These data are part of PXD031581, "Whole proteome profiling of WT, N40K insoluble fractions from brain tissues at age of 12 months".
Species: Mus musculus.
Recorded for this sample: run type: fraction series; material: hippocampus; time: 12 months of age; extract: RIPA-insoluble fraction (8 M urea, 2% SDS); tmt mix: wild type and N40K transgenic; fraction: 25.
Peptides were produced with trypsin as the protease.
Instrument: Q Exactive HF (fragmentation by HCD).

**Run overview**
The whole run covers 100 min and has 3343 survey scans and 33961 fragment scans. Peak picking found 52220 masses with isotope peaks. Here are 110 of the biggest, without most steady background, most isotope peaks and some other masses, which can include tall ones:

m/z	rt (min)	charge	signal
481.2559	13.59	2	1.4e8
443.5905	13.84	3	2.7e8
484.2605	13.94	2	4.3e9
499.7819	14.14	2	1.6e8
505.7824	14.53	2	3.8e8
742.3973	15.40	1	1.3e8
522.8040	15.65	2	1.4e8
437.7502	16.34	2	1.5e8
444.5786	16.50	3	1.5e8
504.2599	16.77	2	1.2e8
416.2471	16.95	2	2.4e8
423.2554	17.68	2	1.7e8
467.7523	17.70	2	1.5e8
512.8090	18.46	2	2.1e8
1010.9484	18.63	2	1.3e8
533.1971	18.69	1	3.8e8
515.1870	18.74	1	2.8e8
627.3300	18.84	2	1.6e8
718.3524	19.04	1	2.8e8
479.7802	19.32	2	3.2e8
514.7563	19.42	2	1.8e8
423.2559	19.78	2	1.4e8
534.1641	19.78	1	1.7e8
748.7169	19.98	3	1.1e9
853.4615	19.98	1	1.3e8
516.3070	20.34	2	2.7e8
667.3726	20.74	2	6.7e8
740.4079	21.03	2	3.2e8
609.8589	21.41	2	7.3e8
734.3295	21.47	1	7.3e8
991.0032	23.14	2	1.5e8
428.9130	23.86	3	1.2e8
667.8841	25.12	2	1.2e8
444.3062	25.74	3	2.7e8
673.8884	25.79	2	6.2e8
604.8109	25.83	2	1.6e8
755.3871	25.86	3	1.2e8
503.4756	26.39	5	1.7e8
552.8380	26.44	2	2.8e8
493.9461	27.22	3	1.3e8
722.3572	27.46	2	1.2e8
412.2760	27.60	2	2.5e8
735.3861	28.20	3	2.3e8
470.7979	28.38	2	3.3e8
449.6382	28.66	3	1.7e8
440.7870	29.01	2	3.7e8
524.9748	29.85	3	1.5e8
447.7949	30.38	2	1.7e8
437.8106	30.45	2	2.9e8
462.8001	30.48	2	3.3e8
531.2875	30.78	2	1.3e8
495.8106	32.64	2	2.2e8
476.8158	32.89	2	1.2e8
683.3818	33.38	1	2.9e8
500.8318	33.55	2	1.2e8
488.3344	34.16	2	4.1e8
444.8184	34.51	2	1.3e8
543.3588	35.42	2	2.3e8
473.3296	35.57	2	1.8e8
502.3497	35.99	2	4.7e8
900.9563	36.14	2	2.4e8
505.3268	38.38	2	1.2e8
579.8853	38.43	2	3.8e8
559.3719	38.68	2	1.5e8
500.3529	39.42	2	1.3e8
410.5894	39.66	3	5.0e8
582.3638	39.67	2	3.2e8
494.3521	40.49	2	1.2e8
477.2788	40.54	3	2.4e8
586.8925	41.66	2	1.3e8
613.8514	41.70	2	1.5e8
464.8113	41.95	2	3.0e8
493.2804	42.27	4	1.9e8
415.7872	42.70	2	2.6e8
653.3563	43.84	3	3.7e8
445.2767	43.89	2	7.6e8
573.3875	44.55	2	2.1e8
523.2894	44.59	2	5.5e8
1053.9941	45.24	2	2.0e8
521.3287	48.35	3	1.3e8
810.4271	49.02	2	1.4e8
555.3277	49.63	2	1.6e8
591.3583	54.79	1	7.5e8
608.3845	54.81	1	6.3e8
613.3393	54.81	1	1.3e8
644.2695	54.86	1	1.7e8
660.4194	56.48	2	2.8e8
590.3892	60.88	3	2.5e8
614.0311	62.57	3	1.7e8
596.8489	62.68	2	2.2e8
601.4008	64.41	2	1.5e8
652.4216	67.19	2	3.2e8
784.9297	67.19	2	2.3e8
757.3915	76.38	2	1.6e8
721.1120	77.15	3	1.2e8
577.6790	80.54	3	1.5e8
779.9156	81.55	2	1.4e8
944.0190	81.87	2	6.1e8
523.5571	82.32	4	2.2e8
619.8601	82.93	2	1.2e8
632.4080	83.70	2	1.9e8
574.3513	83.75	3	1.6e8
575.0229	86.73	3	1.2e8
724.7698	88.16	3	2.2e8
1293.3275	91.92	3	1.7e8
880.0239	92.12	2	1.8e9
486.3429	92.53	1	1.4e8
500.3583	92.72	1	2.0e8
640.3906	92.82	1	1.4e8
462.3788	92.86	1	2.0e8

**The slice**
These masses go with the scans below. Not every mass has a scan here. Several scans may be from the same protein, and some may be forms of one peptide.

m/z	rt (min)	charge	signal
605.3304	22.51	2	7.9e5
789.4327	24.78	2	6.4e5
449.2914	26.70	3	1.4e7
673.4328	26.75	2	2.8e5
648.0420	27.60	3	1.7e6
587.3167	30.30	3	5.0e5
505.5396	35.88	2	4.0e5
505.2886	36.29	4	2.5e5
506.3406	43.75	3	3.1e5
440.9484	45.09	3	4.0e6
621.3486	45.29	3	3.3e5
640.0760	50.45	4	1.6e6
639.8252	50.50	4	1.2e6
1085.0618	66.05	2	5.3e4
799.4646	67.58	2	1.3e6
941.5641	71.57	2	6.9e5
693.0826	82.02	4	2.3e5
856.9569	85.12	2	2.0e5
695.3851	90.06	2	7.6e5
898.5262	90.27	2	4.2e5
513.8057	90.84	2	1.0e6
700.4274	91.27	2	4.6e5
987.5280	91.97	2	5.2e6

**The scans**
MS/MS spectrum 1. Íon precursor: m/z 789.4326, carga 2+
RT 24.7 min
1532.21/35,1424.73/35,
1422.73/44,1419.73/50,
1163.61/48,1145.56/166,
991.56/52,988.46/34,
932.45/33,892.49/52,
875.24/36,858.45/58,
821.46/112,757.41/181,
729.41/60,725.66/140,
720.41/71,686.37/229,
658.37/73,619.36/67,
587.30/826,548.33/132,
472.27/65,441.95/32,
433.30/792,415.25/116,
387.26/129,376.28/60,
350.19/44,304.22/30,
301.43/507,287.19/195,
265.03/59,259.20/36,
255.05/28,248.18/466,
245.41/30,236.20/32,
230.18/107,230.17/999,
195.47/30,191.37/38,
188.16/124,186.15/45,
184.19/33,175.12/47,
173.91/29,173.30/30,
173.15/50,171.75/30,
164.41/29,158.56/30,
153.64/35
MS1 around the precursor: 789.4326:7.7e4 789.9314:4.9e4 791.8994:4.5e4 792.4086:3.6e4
First choice: (+229.16)-GQGDVATTAN(+0.98)GK(+229.16) 99%
Protein: C-Jun-amino-terminal kinase-interacting protein 3 (Mapk8ip3, Q9ESN9)
Peak labels: 230.17 whole tag, 259.20 a1, 287.19 b1, 376.28 y1, 387.26 a2, 415.25 b2, 433.30 y2, 472.27 b3, 548.33 y3, 587.30 b4, 619.36 y4, 658.37 a5, 686.37 b5, 720.41 y5, 729.41 a6, 757.41 b6, 821.46 y6, 858.45 b7, 892.49 y7, 991.56 y8, 1145.56 b10, 1163.61 y10

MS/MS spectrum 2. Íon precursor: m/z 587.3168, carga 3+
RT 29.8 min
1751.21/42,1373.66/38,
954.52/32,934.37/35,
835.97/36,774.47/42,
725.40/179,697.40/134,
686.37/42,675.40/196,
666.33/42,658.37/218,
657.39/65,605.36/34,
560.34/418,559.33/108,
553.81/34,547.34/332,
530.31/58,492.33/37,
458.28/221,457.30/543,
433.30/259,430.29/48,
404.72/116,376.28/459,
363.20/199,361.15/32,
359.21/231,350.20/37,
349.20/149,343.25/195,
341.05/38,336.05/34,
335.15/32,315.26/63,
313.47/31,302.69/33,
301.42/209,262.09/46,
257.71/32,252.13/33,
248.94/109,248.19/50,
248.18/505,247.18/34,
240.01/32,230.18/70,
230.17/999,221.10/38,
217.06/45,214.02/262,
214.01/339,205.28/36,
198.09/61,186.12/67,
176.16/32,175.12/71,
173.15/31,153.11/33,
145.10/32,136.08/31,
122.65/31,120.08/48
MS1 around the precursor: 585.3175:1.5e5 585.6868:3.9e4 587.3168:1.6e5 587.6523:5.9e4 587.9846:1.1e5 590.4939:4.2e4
First choice: (+229.16)-LNMHM(+15.99)NVQNGK(+229.16) 99%
Protein: Amyloid-beta precursor protein (App, P12023)
Peak labels: 230.17 whole tag, 315.26 a1, 343.25 b1, 361.15 int(M(+15.99)NV), 363.20 b4(2+), 376.28 y1, 433.30 y2, 457.30 b2, 530.31 y3-17, 547.34 y3, 560.34 a3, 657.39 y4-18, 658.37 y4-17, 675.40 y4, 697.40 a4, 725.40 b4, 774.47 y5

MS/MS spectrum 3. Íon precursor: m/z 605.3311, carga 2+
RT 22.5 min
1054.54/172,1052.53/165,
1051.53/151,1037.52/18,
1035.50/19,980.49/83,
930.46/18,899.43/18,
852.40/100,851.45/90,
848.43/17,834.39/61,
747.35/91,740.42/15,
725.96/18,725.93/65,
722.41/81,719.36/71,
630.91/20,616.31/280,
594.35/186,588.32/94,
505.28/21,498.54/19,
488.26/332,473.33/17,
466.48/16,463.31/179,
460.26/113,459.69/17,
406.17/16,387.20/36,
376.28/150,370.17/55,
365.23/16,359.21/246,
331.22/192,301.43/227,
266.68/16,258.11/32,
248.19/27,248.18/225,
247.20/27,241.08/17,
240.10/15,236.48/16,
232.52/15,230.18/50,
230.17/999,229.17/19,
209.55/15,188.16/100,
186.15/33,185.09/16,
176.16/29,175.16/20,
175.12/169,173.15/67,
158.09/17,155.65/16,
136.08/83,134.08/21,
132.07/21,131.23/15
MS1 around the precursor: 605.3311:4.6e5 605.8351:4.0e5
First choice: unidentified

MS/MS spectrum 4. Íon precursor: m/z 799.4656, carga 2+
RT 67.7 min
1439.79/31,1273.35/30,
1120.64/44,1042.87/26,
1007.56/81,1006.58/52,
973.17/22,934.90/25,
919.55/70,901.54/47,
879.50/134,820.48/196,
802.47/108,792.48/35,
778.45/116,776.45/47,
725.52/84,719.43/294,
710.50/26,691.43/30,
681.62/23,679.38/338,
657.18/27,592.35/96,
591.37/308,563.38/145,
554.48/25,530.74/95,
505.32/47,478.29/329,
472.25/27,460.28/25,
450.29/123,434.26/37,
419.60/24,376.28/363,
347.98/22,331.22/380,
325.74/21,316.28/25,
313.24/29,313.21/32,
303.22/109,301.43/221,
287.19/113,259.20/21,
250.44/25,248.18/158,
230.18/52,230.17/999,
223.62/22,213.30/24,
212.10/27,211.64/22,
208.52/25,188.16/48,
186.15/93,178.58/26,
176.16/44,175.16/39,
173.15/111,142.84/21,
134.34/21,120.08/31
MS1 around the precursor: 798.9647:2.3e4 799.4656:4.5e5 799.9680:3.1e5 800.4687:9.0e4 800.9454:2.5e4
First choice: (+229.16)-TFLQTVSSEK(+229.16) 99%
Protein: Large ribosomal subunit protein mL53 (Mrpl53, Q9D1H8)
Peak labels: 120.08 imm(F), 230.17 whole tag, 303.22 a1, 331.22 b1, 376.28 y1, 450.29 a2, 460.28 b2-18, 478.29 b2, 505.32 y2, 563.38 a3, 591.37 b3, 592.35 y3, 679.38 y4, 691.43 a4, 719.43 b4, 778.45 y5, 792.48 a5, 802.47 b5-18, 820.48 b5, 879.50 y6, 901.54 b6-18, 919.55 b6, 1006.58 b7, 1007.56 y7, 1120.64 y8

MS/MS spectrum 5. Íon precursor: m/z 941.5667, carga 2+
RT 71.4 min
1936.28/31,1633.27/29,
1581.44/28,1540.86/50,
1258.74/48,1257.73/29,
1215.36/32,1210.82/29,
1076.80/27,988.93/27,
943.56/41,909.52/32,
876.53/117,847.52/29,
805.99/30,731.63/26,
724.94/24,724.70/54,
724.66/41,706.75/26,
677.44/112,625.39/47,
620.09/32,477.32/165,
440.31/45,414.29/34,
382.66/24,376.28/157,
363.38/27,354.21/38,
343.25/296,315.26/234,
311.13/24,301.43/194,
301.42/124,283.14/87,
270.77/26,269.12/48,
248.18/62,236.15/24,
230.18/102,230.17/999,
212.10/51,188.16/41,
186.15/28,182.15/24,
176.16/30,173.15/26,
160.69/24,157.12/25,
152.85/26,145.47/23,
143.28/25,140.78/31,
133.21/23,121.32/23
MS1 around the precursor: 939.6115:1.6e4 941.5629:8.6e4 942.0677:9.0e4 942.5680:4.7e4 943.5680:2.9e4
First choice: (+229.16)-LPGQPNGLGAASITK(+229.16) 99%
Protein: F-box/LRR-repeat protein 16 (Fbxl16, A2RT62)
Peak labels: 230.17 whole tag, 269.12 int(PNG), 283.14 int(PGQ), 315.26 a1, 343.25 b1, 376.28 y1, 440.31 b2, 477.32 y2, 625.39 b4, 677.44 y4, 876.53 y7, 1257.73 y11

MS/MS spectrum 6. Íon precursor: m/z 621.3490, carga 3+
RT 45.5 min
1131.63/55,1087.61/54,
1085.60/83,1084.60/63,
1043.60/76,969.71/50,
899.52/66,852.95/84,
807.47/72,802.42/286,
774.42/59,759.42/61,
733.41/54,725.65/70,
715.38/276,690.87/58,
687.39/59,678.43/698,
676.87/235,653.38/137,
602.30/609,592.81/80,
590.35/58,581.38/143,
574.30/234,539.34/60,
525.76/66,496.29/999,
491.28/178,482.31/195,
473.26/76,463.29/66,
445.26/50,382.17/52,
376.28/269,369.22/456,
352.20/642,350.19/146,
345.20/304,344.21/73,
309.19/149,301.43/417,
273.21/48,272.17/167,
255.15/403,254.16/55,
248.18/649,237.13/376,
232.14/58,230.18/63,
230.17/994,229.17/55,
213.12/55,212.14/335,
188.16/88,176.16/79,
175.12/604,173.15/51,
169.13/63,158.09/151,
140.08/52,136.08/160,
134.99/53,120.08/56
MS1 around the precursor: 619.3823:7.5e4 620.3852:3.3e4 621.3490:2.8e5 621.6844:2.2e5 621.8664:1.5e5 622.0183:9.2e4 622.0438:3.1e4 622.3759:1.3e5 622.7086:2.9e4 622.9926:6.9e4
First choice: (+229.16)-DQELSPREPVLPPR 99%
Protein: NADH dehydrogenase [ubiquinone] 1 beta subcomplex subunit 6 (Ndufb6, Q3UIU2)
Peak labels: 158.09 y1-17, 175.12 y1, 230.17 whole tag, 254.16 y2-18, 255.15 y2-17, 272.17 y2, 345.20 b1, 352.20 y3-17, 369.22 y3, 445.26 a2, 473.26 b2, 482.31 y4, 574.30 a3, 581.38 y5, 592.81 b8(2+), 602.30 b3, 678.43 y6, 687.39 a4, 690.87 b10(2+), 715.38 b4, 759.42 y13(2+), 774.42 a5, 802.42 b5, 807.47 y7, 1043.60 y9-17

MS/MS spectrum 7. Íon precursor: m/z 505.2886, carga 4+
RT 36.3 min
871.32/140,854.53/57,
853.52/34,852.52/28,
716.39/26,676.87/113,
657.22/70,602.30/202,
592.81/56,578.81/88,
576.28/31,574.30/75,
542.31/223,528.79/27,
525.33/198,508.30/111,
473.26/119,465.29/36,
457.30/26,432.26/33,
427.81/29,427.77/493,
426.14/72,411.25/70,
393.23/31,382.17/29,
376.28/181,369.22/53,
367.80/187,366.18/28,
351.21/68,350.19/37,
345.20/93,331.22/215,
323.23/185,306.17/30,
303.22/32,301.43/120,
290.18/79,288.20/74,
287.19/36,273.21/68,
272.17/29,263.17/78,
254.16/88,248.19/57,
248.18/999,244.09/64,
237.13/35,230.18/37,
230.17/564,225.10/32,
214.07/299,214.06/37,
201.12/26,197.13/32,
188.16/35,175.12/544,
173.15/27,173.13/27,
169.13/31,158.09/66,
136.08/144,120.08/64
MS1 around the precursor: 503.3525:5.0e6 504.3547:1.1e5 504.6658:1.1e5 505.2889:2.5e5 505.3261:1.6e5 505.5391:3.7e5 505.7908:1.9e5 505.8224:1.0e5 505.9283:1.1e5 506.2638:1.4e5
Compared with scan 6, this peptide measures about 156.10 Da heavier. Recurring here: that scan's b1, b2, b3, b8(2+) and y1. Moved by the same mass: scan 6's y3 to 525.33 (y4 here).
First choice: (+229.16)-DQELSPREPVLPPRR 99%
Protein: NADH dehydrogenase [ubiquinone] 1 beta subcomplex subunit 6 (Ndufb6, Q3UIU2)
Peak labels: 158.09 y1-17, 175.12 y1, 230.17 whole tag, 263.17 y4(2+), 331.22 y2, 345.20 b1, 351.21 int(PPR), 411.25 y3-17, 473.26 b2, 508.30 y4-17, 525.33 y4, 574.30 a3, 592.81 b8(2+), 602.30 b3

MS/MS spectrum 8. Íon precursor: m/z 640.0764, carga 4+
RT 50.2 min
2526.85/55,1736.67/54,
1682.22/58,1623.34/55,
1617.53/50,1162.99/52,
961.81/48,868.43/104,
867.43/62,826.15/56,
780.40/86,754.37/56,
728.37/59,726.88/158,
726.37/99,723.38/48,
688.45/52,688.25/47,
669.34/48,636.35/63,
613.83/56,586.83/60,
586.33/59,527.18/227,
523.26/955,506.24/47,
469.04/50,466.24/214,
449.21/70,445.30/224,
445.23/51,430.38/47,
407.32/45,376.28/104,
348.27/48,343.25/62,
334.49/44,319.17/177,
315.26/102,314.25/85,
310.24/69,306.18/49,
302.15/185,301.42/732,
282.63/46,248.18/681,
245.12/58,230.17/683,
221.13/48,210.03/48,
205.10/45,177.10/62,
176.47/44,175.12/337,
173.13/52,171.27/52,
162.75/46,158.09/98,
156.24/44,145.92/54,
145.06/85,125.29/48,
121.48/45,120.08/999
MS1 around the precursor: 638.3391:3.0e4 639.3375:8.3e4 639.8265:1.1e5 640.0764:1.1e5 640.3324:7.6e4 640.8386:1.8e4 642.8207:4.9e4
First choice: (+229.16)-IRGPC(+57.02)RPC(+57.02)QSTFSGSLGFGSR isolated at M+1 98%
Protein: Keratin-associated protein 14 (Krtap14, O08640) (or a close relative), a common contaminant
Peak labels: 120.08 imm(F), 145.06 int(SG), 158.09 y1-17, 175.12 y1, 177.10 int(GF-28), 205.10 int(GF), 230.17 whole tag, 245.12 y2-17, 302.15 y3-17, 315.26 a1, 319.17 y3, 343.25 b1, 449.21 y4-17, 466.24 y4, 506.24 y5-17, 523.26 y5, 613.83 b8(2+), 636.35 y6, 669.34 b9-17(2+), 723.38 y7, 780.40 y8, 867.43 y9, 868.43 y9 iso1

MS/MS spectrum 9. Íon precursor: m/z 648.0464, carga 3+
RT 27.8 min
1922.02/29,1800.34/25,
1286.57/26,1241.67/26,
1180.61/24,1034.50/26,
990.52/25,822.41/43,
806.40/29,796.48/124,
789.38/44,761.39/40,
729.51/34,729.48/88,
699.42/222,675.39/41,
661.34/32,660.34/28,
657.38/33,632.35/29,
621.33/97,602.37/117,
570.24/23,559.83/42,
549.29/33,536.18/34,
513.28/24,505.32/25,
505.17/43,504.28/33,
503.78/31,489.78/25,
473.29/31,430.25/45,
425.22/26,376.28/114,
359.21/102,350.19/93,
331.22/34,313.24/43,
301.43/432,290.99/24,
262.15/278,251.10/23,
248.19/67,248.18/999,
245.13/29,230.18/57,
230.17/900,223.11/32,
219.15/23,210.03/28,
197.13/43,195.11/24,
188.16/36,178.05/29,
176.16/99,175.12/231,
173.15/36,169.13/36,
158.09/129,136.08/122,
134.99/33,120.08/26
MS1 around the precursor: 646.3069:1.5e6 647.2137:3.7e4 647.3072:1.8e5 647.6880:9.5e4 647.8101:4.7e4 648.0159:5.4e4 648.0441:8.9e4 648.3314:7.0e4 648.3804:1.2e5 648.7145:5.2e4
First choice: (+229.16)-EATEEK(+229.16)PPPEK(+229.16) 90%
Protein: Testis-expressed protein 2 (Tex2, Q6ZPJ0)
Peak labels: 230.17 whole tag, 331.22 a1, 359.21 b1, 376.28 y1, 430.25 b2, 505.32 y2, 602.37 y3, 632.35 a4, 660.34 b4, 699.42 y4, 761.39 a5, 789.38 b5, 796.48 y5

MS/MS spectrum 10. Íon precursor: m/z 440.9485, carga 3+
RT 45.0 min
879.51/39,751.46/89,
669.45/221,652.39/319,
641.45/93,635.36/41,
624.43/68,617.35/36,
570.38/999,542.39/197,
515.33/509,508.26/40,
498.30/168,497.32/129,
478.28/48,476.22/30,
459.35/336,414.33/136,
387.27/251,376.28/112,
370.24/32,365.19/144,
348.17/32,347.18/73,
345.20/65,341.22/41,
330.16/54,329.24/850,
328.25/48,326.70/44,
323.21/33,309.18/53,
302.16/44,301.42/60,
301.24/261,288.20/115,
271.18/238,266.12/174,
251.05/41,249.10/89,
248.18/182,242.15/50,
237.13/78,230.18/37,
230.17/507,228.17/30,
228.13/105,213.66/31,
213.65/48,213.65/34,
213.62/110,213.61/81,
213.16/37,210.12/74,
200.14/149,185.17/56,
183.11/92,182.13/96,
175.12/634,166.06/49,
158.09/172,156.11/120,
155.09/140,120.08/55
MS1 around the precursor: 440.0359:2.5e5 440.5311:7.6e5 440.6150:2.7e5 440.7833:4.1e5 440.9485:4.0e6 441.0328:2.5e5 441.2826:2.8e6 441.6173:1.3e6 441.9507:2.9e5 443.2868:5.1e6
First choice: (+229.16)-VLQVHQVLR 99%
Protein: Ubiquitin-associated domain-containing protein 2 (Ubac2, Q8R1K1)
Peak labels: 158.09 y1-17, 175.12 y1, 185.17 int(VL-28), 200.14 int(QV-28), 213.16 int(VL), 228.13 int(QV), 230.17 whole tag, 237.13 int(VH), 242.15 int(LQ), 266.12 int(HQ), 271.18 y2-17, 288.20 y2, 301.24 a1, 326.70 y5(2+), 329.24 b1, 341.22 int(LQV), 365.19 int(QVH), 370.24 y3-17, 387.27 y3, 414.33 a2, 478.28 int(LQVH), 497.32 y4-18, 498.30 y4-17, 515.33 y4, 542.39 a3, 570.38 b3, 635.36 y5-17, 641.45 a4, 652.39 y5, 669.45 b4, 751.46 y6, 879.51 y7

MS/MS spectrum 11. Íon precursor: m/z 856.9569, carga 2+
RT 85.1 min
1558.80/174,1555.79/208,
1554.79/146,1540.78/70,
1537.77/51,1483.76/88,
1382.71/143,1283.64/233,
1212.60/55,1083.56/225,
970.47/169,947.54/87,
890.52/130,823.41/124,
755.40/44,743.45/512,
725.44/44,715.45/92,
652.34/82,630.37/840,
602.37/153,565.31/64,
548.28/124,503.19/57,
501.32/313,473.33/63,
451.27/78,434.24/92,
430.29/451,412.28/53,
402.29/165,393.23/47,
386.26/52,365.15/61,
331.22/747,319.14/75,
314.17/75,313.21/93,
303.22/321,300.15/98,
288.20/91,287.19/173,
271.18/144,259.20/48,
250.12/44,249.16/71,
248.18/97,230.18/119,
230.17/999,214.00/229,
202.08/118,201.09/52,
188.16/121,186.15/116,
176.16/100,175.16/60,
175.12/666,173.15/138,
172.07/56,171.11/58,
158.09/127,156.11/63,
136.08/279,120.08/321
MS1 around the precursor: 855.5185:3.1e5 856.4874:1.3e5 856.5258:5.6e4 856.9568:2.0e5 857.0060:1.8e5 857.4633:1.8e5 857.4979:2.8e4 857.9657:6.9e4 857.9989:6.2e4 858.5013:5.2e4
First choice: (+229.16)-TVAEIFGNSNYLR 90%
Protein: 26S proteasome non-ATPase regulatory subunit 5 (Psmd5, Q8BJY1)
Peak labels: 120.08 imm(F), 136.08 imm(Y), 158.09 y1-17, 171.11 int(VA), 172.07 int(GN), 175.12 y1, 201.09 int(AE), 202.08 int(NS), 230.17 whole tag, 271.18 y2-17, 288.20 y2, 300.15 int(VAE), 303.22 a1, 314.17 int(AEI), 319.14 int(FGN), 331.22 b1, 365.15 int(SNY), 402.29 a2, 412.28 b2-18, 430.29 b2, 434.24 y3-17, 451.27 y3, 473.33 a3, 501.32 b3, 548.28 y4-17, 565.31 y4, 602.37 a4, 630.37 b4, 652.34 y5, 715.45 a5, 725.44 b5-18, 743.45 b5, 823.41 y7, 890.52 b6, 947.54 b7, 970.47 y8, 1083.56 y9, 1212.60 y10, 1283.64 y11, 1382.71 y12

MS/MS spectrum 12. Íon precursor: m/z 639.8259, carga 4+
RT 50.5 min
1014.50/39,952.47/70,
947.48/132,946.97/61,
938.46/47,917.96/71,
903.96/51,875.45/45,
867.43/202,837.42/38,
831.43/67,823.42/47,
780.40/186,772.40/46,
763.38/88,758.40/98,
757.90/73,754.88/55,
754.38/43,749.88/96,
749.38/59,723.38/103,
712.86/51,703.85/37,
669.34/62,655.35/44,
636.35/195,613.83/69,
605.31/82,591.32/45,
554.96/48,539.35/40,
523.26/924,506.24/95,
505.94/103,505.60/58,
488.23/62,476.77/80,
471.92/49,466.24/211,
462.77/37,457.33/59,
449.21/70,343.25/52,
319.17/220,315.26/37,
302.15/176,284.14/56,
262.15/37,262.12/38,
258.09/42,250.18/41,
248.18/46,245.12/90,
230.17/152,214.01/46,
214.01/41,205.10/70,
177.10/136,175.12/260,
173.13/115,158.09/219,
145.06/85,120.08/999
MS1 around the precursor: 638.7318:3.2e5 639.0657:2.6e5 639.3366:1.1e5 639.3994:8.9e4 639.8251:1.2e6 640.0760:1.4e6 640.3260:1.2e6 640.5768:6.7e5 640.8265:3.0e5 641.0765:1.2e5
First choice: (+229.16)-IRGPC(+57.02)RPC(+57.02)QSTFSGSLGFGSR 99%
Protein: Keratin-associated protein 14 (Krtap14, O08640) (or a close relative), a common contaminant
Peak labels: 120.08 imm(F), 145.06 int(SG), 158.09 y1-17, 175.12 y1, 177.10 int(GF-28), 205.10 int(GF), 230.17 whole tag, 245.12 y2-17, 250.18 b2(2+), 258.09 int(PC(+57.02)), 262.12 int(GFG), 262.15 y2, 302.15 y3-17, 315.26 a1, 319.17 y3, 343.25 b1, 449.21 y4-17, 466.24 y4, 476.77 b6-17(2+), 506.24 y5-17, 523.26 y5, 539.35 b3-17, 605.31 b8-17(2+), 613.83 b8(2+), 636.35 y6, 669.34 b9-17(2+), 712.86 b10-17(2+), 723.38 y7, 780.40 y8, 867.43 y9, 952.47 b15-17(2+), 1014.50 y10

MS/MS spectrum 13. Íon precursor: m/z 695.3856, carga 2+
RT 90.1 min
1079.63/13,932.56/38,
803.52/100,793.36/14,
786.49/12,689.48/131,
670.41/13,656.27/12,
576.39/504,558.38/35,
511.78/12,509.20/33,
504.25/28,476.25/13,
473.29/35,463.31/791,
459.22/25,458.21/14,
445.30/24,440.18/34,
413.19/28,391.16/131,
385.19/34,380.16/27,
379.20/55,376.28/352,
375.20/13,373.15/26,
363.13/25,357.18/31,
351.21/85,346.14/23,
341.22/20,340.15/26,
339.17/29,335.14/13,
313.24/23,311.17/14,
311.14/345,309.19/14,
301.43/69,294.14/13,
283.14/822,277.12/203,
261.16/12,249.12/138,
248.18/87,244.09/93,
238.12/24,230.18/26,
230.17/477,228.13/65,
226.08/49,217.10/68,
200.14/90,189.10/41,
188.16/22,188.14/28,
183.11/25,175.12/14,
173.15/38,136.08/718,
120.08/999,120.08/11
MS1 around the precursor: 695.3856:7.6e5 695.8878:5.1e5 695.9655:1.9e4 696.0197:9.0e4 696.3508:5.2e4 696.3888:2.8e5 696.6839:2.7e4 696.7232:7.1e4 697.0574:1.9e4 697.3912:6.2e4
First choice: FYFENLLSK(+229.16) 99%
Protein: Calcium/calmodulin-dependent protein kinase type II subunit gamma (Camk2g, Q923T9)
Peak labels: 120.08 imm(F), 136.08 imm(Y), 200.14 int(NL-28), 226.08 int(EN-18), 228.13 int(NL), 230.17 whole tag, 244.09 int(EN), 249.12 int(FE-28), 277.12 int(FE), 283.14 a2, 311.14 b2, 339.17 int(ENL-18), 341.22 int(NLL), 357.18 int(ENL), 373.15 int(FEN-18), 376.28 y1, 391.16 int(FEN), 440.18 int(YFE), 445.30 y2-18, 458.21 b3, 463.31 y2, 504.25 int(FENL), 558.38 y3-18, 576.39 y3, 689.48 y4, 786.49 y5-17, 803.52 y5, 932.56 y6, 1079.63 y7

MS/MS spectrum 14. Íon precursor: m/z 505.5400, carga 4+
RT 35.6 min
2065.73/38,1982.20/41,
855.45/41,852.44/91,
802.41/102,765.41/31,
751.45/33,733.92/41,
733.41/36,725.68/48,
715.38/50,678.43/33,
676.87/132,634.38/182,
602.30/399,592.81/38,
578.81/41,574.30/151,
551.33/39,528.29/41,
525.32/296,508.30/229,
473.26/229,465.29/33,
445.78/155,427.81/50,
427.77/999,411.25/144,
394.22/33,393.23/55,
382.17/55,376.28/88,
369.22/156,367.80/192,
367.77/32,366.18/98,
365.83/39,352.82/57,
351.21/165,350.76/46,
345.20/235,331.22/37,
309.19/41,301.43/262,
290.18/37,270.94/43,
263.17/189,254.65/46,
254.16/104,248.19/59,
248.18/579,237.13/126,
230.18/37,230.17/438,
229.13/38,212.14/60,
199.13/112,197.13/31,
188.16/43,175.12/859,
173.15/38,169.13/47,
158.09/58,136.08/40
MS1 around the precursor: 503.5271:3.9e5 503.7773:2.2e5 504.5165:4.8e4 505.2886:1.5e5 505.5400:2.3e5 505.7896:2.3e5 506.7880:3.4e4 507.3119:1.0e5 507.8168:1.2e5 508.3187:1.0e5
First choice: (+229.16)-DQELSPREPVLPPRR isolated at M+1 99%
Protein: NADH dehydrogenase [ubiquinone] 1 beta subcomplex subunit 6 (Ndufb6, Q3UIU2)
Peak labels: 158.09 y1-17, 175.12 y1, 230.17 whole tag, 254.65 y4-17(2+), 263.17 y4(2+), 331.22 y2, 345.20 b1, 351.21 int(PPR), 411.25 y3-17, 473.26 b2, 508.30 y4-17, 525.32 y4, 528.29 b7(2+), 551.33 y9-18(2+), 574.30 a3, 592.81 b8(2+), 602.30 b3, 715.38 b4, 802.41 b5

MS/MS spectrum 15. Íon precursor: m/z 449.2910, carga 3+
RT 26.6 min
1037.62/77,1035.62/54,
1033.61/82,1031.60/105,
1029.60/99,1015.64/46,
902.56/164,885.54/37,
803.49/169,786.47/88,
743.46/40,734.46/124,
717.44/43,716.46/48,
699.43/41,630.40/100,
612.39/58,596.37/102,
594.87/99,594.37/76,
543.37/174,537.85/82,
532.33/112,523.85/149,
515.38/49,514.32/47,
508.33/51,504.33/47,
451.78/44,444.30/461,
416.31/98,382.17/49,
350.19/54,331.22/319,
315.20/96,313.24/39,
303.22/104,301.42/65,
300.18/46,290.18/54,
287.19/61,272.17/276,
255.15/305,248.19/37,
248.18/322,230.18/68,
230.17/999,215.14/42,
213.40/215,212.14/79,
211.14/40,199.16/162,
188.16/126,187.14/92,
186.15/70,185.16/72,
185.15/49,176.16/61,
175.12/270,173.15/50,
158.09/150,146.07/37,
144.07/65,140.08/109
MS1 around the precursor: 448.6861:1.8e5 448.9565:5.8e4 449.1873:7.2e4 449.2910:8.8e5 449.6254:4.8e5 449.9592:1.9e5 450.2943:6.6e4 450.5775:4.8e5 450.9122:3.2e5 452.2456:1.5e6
First choice: (+229.16)-TIVSSK(+229.16)PR 99%
Protein: NADH dehydrogenase [ubiquinone] 1 beta subcomplex subunit 6 (Ndufb6, Q3UIU2)
Peak labels: 158.09 y1-17, 175.12 y1, 230.17 whole tag, 255.15 y2-17, 272.17 y2, 303.22 a1, 331.22 b1, 416.31 a2, 444.30 b2, 451.78 y6(2+), 508.33 y7(2+), 514.32 int(SSK(+229.16)-18), 515.38 a3, 532.33 int(SSK(+229.16)), 537.85 b6(2+), 543.37 b3, 612.39 b4-18, 630.40 b4, 699.43 b5-18, 716.46 y4, 717.44 b5, 786.47 y5-17, 803.49 y5, 885.54 y6-17, 902.56 y6, 1015.64 y7

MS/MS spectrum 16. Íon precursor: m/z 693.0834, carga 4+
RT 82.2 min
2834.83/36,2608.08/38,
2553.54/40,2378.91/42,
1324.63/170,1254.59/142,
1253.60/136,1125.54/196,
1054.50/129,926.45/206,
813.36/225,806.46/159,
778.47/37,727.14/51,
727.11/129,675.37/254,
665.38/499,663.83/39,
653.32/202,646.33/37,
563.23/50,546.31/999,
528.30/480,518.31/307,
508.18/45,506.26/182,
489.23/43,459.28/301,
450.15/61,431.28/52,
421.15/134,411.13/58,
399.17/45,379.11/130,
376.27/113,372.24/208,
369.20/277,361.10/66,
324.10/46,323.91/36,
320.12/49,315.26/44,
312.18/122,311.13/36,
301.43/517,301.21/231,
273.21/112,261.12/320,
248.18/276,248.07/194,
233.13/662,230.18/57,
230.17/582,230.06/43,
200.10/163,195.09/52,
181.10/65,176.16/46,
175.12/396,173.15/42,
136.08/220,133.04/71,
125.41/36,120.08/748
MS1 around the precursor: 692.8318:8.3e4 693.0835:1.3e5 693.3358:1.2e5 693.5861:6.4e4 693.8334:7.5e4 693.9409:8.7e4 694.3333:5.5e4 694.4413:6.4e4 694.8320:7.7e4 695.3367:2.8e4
First choice: (+229.16)-AASSFIPYC(+57.02)SMAQAQLC(+57.02)FHGHR isolated at M+1 99%
Protein: C-Jun-amino-terminal kinase-interacting protein 3 (Mapk8ip3, Q9ESN9)
Peak labels: 120.08 imm(F), 133.04 imm(C(cam)), 136.08 imm(Y), 175.12 y1, 195.09 int(HG), 200.10 int(AQ), 230.06 int(C(+57.02)S-18), 230.17 whole tag, 233.13 int(PY-28), 248.07 int(C(+57.02)S), 261.12 int(PY), 273.21 a1, 301.21 b1, 312.18 y2, 324.10 int(YC(+57.02)), 361.10 int(C(+57.02)SM-18), 369.20 y3, 372.24 b2, 379.11 int(C(+57.02)SM), 411.13 int(YC(+57.02)S), 421.15 int(PYC(+57.02)), 431.28 a3, 450.15 int(C(+57.02)SMA), 459.28 b3, 489.23 y4-17, 506.26 y4, 508.18 int(PYC(+57.02)S), 518.31 a4, 528.30 b4-18, 546.31 b4, 653.32 y5, 675.37 b5-18, 778.47 a6, 806.46 b6, 813.36 y6, 926.45 y7, 1054.50 y8, 1125.54 y9, 1253.60 y10, 1254.59 y10 iso1, 1324.63 y11

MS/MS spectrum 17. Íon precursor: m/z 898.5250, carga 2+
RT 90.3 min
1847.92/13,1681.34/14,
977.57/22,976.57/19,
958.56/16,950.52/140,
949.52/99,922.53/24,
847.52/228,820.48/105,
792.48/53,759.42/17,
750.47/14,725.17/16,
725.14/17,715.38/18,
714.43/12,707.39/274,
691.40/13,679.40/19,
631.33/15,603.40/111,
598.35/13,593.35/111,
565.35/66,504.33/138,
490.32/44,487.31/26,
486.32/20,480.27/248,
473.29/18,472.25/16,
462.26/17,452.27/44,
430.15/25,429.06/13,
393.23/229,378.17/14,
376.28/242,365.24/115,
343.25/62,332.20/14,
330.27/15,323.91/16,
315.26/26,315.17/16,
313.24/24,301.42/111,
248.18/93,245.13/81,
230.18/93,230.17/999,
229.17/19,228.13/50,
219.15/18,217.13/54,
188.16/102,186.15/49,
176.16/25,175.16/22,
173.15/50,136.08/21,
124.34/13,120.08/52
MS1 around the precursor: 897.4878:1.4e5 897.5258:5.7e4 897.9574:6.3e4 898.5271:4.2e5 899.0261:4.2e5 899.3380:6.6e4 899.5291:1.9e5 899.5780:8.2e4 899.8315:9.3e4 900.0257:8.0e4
First choice: (+229.16)-YSINLEPFVQK(+229.16) 99%
Protein: Lactosylceramide alpha-2,3-sialyltransferase (St3gal5, O88829)
Peak labels: 120.08 imm(F), 136.08 imm(Y), 217.13 int(PF-28), 228.13 int(IN), 230.17 whole tag, 245.13 int(PF), 315.17 int(SIN), 365.24 a1, 376.28 y1, 393.23 b1, 452.27 a2, 462.26 b2-18, 472.25 int(PFVQ), 480.27 b2, 486.32 y2-18, 487.31 y2-17, 504.33 y2, 565.35 a3, 593.35 b3, 603.40 y3, 679.40 a4, 707.39 b4, 750.47 y4, 792.48 a5, 820.48 b5, 847.52 y5, 949.52 b6, 958.56 y6-18, 976.57 y6, 977.57 y6 iso1

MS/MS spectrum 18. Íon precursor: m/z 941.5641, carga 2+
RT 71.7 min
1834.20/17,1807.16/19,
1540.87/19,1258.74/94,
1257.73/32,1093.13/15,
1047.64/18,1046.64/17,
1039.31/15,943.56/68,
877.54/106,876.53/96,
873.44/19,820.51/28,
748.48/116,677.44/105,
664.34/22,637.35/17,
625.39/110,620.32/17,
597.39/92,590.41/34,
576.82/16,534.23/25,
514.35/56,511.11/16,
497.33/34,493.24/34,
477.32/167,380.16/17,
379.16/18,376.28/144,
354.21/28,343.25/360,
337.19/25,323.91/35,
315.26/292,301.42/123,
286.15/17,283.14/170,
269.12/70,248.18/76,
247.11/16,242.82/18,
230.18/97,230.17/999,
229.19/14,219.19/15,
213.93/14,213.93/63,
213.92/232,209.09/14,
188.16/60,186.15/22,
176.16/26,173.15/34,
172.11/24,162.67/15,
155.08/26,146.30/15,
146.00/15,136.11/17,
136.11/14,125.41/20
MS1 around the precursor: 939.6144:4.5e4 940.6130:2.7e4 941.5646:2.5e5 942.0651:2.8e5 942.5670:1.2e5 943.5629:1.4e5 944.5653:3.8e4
Same precursor as scan 5 and at about the same time. The peaks in common include that scan's b1, b4, y1, y2, y4, y7 and y11.
First choice: (+229.16)-LPGQPNGLGAASITK(+229.16) 99%
Protein: F-box/LRR-repeat protein 16 (Fbxl16, A2RT62)
Peak labels: 230.17 whole tag, 269.12 int(PNG), 283.14 int(PGQ), 315.26 a1, 343.25 b1, 376.28 y1, 477.32 y2, 497.33 b3, 590.41 y3, 597.39 a4, 625.39 b4, 677.44 y4, 748.48 y5, 876.53 y7, 877.54 y7 iso1, 1046.64 y9, 1047.64 y9 iso1, 1257.73 y11

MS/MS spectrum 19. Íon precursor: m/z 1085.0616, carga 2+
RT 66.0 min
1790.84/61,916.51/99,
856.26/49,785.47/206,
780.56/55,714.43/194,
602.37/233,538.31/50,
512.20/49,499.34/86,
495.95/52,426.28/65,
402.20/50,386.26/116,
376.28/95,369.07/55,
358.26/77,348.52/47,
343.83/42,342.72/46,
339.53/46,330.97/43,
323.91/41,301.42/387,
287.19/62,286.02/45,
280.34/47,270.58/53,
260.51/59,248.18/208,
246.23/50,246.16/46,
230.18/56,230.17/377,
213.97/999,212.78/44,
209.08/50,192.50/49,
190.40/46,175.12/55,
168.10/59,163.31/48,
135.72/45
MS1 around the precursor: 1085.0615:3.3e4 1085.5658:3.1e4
First choice: (+229.16)-GVLSQAMVM(+15.99)C(+57.02)ASSPEK(+229.16) 95%
Protein: Aminoacyl tRNA synthase complex-interacting multifunctional protein 1 (Aimp1, P31230)
Peak labels: 230.17 whole tag, 287.19 b1, 358.26 a2, 376.28 y1, 386.26 b2, 499.34 b3, 602.37 y3, 714.43 b5, 785.47 b6, 916.51 b7

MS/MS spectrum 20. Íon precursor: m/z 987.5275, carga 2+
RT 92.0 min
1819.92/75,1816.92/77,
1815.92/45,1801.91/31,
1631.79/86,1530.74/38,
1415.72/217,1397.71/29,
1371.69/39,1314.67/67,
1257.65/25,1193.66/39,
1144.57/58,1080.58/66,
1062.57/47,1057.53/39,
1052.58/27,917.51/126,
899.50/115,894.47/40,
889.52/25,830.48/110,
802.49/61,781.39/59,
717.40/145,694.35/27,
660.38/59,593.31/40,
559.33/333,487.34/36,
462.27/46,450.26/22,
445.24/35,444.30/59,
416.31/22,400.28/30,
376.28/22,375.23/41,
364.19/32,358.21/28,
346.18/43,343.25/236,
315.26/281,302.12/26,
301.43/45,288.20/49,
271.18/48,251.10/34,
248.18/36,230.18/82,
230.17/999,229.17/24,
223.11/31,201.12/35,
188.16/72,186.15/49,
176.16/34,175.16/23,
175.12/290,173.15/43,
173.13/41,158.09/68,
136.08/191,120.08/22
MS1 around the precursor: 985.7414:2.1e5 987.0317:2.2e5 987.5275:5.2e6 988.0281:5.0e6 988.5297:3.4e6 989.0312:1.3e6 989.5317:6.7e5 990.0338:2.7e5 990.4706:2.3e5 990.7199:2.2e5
First choice: (+229.16)-ITDTGLSYLSTMSSLR 99%
Protein: F-box/LRR-repeat protein 16 (Fbxl16, A2RT62)
Peak labels: 136.08 imm(Y), 158.09 y1-17, 173.13 int(LS-28), 175.12 y1, 201.12 int(LS), 223.11 int(SY-28), 230.17 whole tag, 251.10 int(SY), 271.18 y2-17, 288.20 y2, 315.26 a1, 343.25 b1, 346.18 int(LSY-18), 358.21 y3-17, 364.19 int(LSY), 375.23 y3, 416.31 a2, 444.30 b2, 445.24 y4-17, 462.27 y4, 559.33 b3, 593.31 y5, 660.38 b4, 694.35 y6, 717.40 b5, 781.39 y7, 802.49 a6, 830.48 b6, 889.52 a7, 894.47 y8, 899.50 b7-18, 917.51 b7, 1052.58 a8, 1057.53 y9, 1062.57 b8-18, 1080.58 b8, 1144.57 y10, 1193.66 b9, 1257.65 y11, 1314.67 y12, 1397.71 y13-18, 1415.72 y13, 1530.74 y14, 1631.79 y15

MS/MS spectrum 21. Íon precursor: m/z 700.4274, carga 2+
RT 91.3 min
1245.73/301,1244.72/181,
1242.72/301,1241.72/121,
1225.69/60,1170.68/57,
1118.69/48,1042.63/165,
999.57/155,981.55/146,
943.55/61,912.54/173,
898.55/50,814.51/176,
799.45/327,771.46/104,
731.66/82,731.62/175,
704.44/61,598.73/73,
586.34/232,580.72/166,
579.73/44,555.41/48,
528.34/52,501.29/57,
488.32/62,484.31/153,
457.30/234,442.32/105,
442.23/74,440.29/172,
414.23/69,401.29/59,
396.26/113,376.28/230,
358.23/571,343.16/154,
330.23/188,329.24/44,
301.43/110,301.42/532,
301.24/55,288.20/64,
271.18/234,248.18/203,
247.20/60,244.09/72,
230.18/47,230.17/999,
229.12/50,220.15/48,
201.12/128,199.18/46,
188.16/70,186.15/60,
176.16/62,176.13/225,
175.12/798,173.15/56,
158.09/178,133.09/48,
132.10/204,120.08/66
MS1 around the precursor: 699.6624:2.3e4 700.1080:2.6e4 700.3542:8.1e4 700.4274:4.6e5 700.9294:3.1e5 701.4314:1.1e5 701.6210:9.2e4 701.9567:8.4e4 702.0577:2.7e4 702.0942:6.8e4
First choice: (+229.16)-QVENVLSLLR 99%
Protein: Adenine nucleotide translocase lysine N-methyltransferase (Antkmt, Q501J2)
Peak labels: 158.09 y1-17, 175.12 y1, 230.17 whole tag, 271.18 y2-17, 288.20 y2, 330.23 a1, 343.16 int(VEN), 358.23 b1, 401.29 y3, 414.23 int(NVLS), 442.23 int(VENV), 457.30 b2, 488.32 y4, 586.34 b3, 771.46 a5, 799.45 b5, 814.51 y7, 912.54 b6, 943.55 y8, 981.55 b7-18, 999.57 b7, 1042.63 y9

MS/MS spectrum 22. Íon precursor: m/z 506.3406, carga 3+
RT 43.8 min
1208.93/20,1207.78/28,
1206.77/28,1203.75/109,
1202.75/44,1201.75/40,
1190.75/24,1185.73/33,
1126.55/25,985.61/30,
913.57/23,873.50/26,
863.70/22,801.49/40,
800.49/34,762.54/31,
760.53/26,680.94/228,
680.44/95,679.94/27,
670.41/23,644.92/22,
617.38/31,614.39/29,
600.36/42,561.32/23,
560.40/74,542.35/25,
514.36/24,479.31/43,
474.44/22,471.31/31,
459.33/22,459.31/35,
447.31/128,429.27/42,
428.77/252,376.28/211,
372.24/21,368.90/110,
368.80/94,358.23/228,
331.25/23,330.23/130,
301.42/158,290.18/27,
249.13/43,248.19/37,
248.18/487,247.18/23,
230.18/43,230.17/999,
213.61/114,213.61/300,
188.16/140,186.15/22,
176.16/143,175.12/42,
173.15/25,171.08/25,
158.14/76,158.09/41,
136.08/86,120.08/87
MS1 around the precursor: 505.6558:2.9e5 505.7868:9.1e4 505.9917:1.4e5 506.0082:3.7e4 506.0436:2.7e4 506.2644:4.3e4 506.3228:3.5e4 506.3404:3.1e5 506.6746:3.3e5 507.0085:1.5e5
First choice: (+229.16)-QLEK(+229.16)LAK(+229.16) 90%
Protein: Charged multivesicular body protein 1a (Chmp1a, Q921W0)
Peak labels: 230.17 whole tag, 330.23 a1, 358.23 b1, 376.28 y1, 447.31 y2, 459.33 y4(2+), 471.31 b2, 479.31 b4(2+), 560.40 y3, 600.36 b3

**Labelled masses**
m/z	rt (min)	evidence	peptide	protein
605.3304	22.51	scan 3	unlabelled	-
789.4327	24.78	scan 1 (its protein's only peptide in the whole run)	(+229.16)-GQGDVATTAN(+0.98)GK(+229.16)	Mapk8ip3 (rests on one peptide)
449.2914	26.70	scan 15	(+229.16)-TIVSSK(+229.16)PR	Ndufb6
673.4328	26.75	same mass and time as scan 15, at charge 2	(+229.16)-TIVSSK(+229.16)PR	Ndufb6
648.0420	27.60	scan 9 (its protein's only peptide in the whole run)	(+229.16)-EATEEK(+229.16)PPPEK(+229.16)	Tex2 (rests on one peptide)
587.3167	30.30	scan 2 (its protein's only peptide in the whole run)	(+229.16)-LNMHM(+15.99)NVQNGK(+229.16)	App (rests on one peptide)
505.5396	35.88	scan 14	(+229.16)-DQELSPREPVLPPRR isolated at M+1	Ndufb6
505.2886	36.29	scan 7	(+229.16)-DQELSPREPVLPPRR	Ndufb6
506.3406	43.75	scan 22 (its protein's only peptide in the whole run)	(+229.16)-QLEK(+229.16)LAK(+229.16)	Chmp1a (rests on one peptide)
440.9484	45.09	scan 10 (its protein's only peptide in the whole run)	(+229.16)-VLQVHQVLR	Ubac2 (rests on one peptide)
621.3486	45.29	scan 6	(+229.16)-DQELSPREPVLPPR	Ndufb6
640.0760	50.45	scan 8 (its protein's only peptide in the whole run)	(+229.16)-IRGPC(+57.02)RPC(+57.02)QSTFSGSLGFGSR isolated at M+1	Krtap14 (or a close relative), a contaminant (rests on one peptide)
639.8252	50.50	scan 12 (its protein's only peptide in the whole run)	(+229.16)-IRGPC(+57.02)RPC(+57.02)QSTFSGSLGFGSR	Krtap14 (or a close relative), a contaminant (rests on one peptide)
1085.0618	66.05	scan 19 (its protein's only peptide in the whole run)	(+229.16)-GVLSQAMVM(+15.99)C(+57.02)ASSPEK(+229.16)	Aimp1 (rests on one peptide)
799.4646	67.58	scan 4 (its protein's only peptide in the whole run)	(+229.16)-TFLQTVSSEK(+229.16)	Mrpl53 (rests on one peptide)
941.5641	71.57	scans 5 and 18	(+229.16)-LPGQPNGLGAASITK(+229.16)	Fbxl16
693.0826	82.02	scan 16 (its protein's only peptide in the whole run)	(+229.16)-AASSFIPYC(+57.02)SMAQAQLC(+57.02)FHGHR isolated at M+1	Mapk8ip3 (rests on one peptide)
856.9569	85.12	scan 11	(+229.16)-TVAEIFGNSNYLR	Psmd5
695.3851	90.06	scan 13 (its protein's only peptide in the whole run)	FYFENLLSK(+229.16)	Camk2g (rests on one peptide)
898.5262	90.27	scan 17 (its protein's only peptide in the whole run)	(+229.16)-YSINLEPFVQK(+229.16)	St3gal5 (rests on one peptide)
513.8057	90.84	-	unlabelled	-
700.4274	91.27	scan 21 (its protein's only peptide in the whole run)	(+229.16)-QVENVLSLLR	Antkmt (rests on one peptide)
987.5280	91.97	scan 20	(+229.16)-ITDTGLSYLSTMSSLR	Fbxl16

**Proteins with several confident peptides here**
- Scans 1 and 16: 2 peptides of C-Jun-amino-terminal kinase-interacting protein 3 (Mapk8ip3, Q9ESN9). These scans cover residues 875-886 and 1216-1237 of its 1337 residues.
- Scans 5, 18 and 20: 2 peptides of F-box/LRR-repeat protein 16 (Fbxl16, A2RT62). These scans cover residues 23-37 and 385-400 of its 479 residues.
- Scans 6, 7, 14 and 15: 3 peptides of NADH dehydrogenase [ubiquinone] 1 beta subcomplex subunit 6 (Ndufb6, Q3UIU2). These scans cover residues 25-39 and 96-103 of its 128 residues.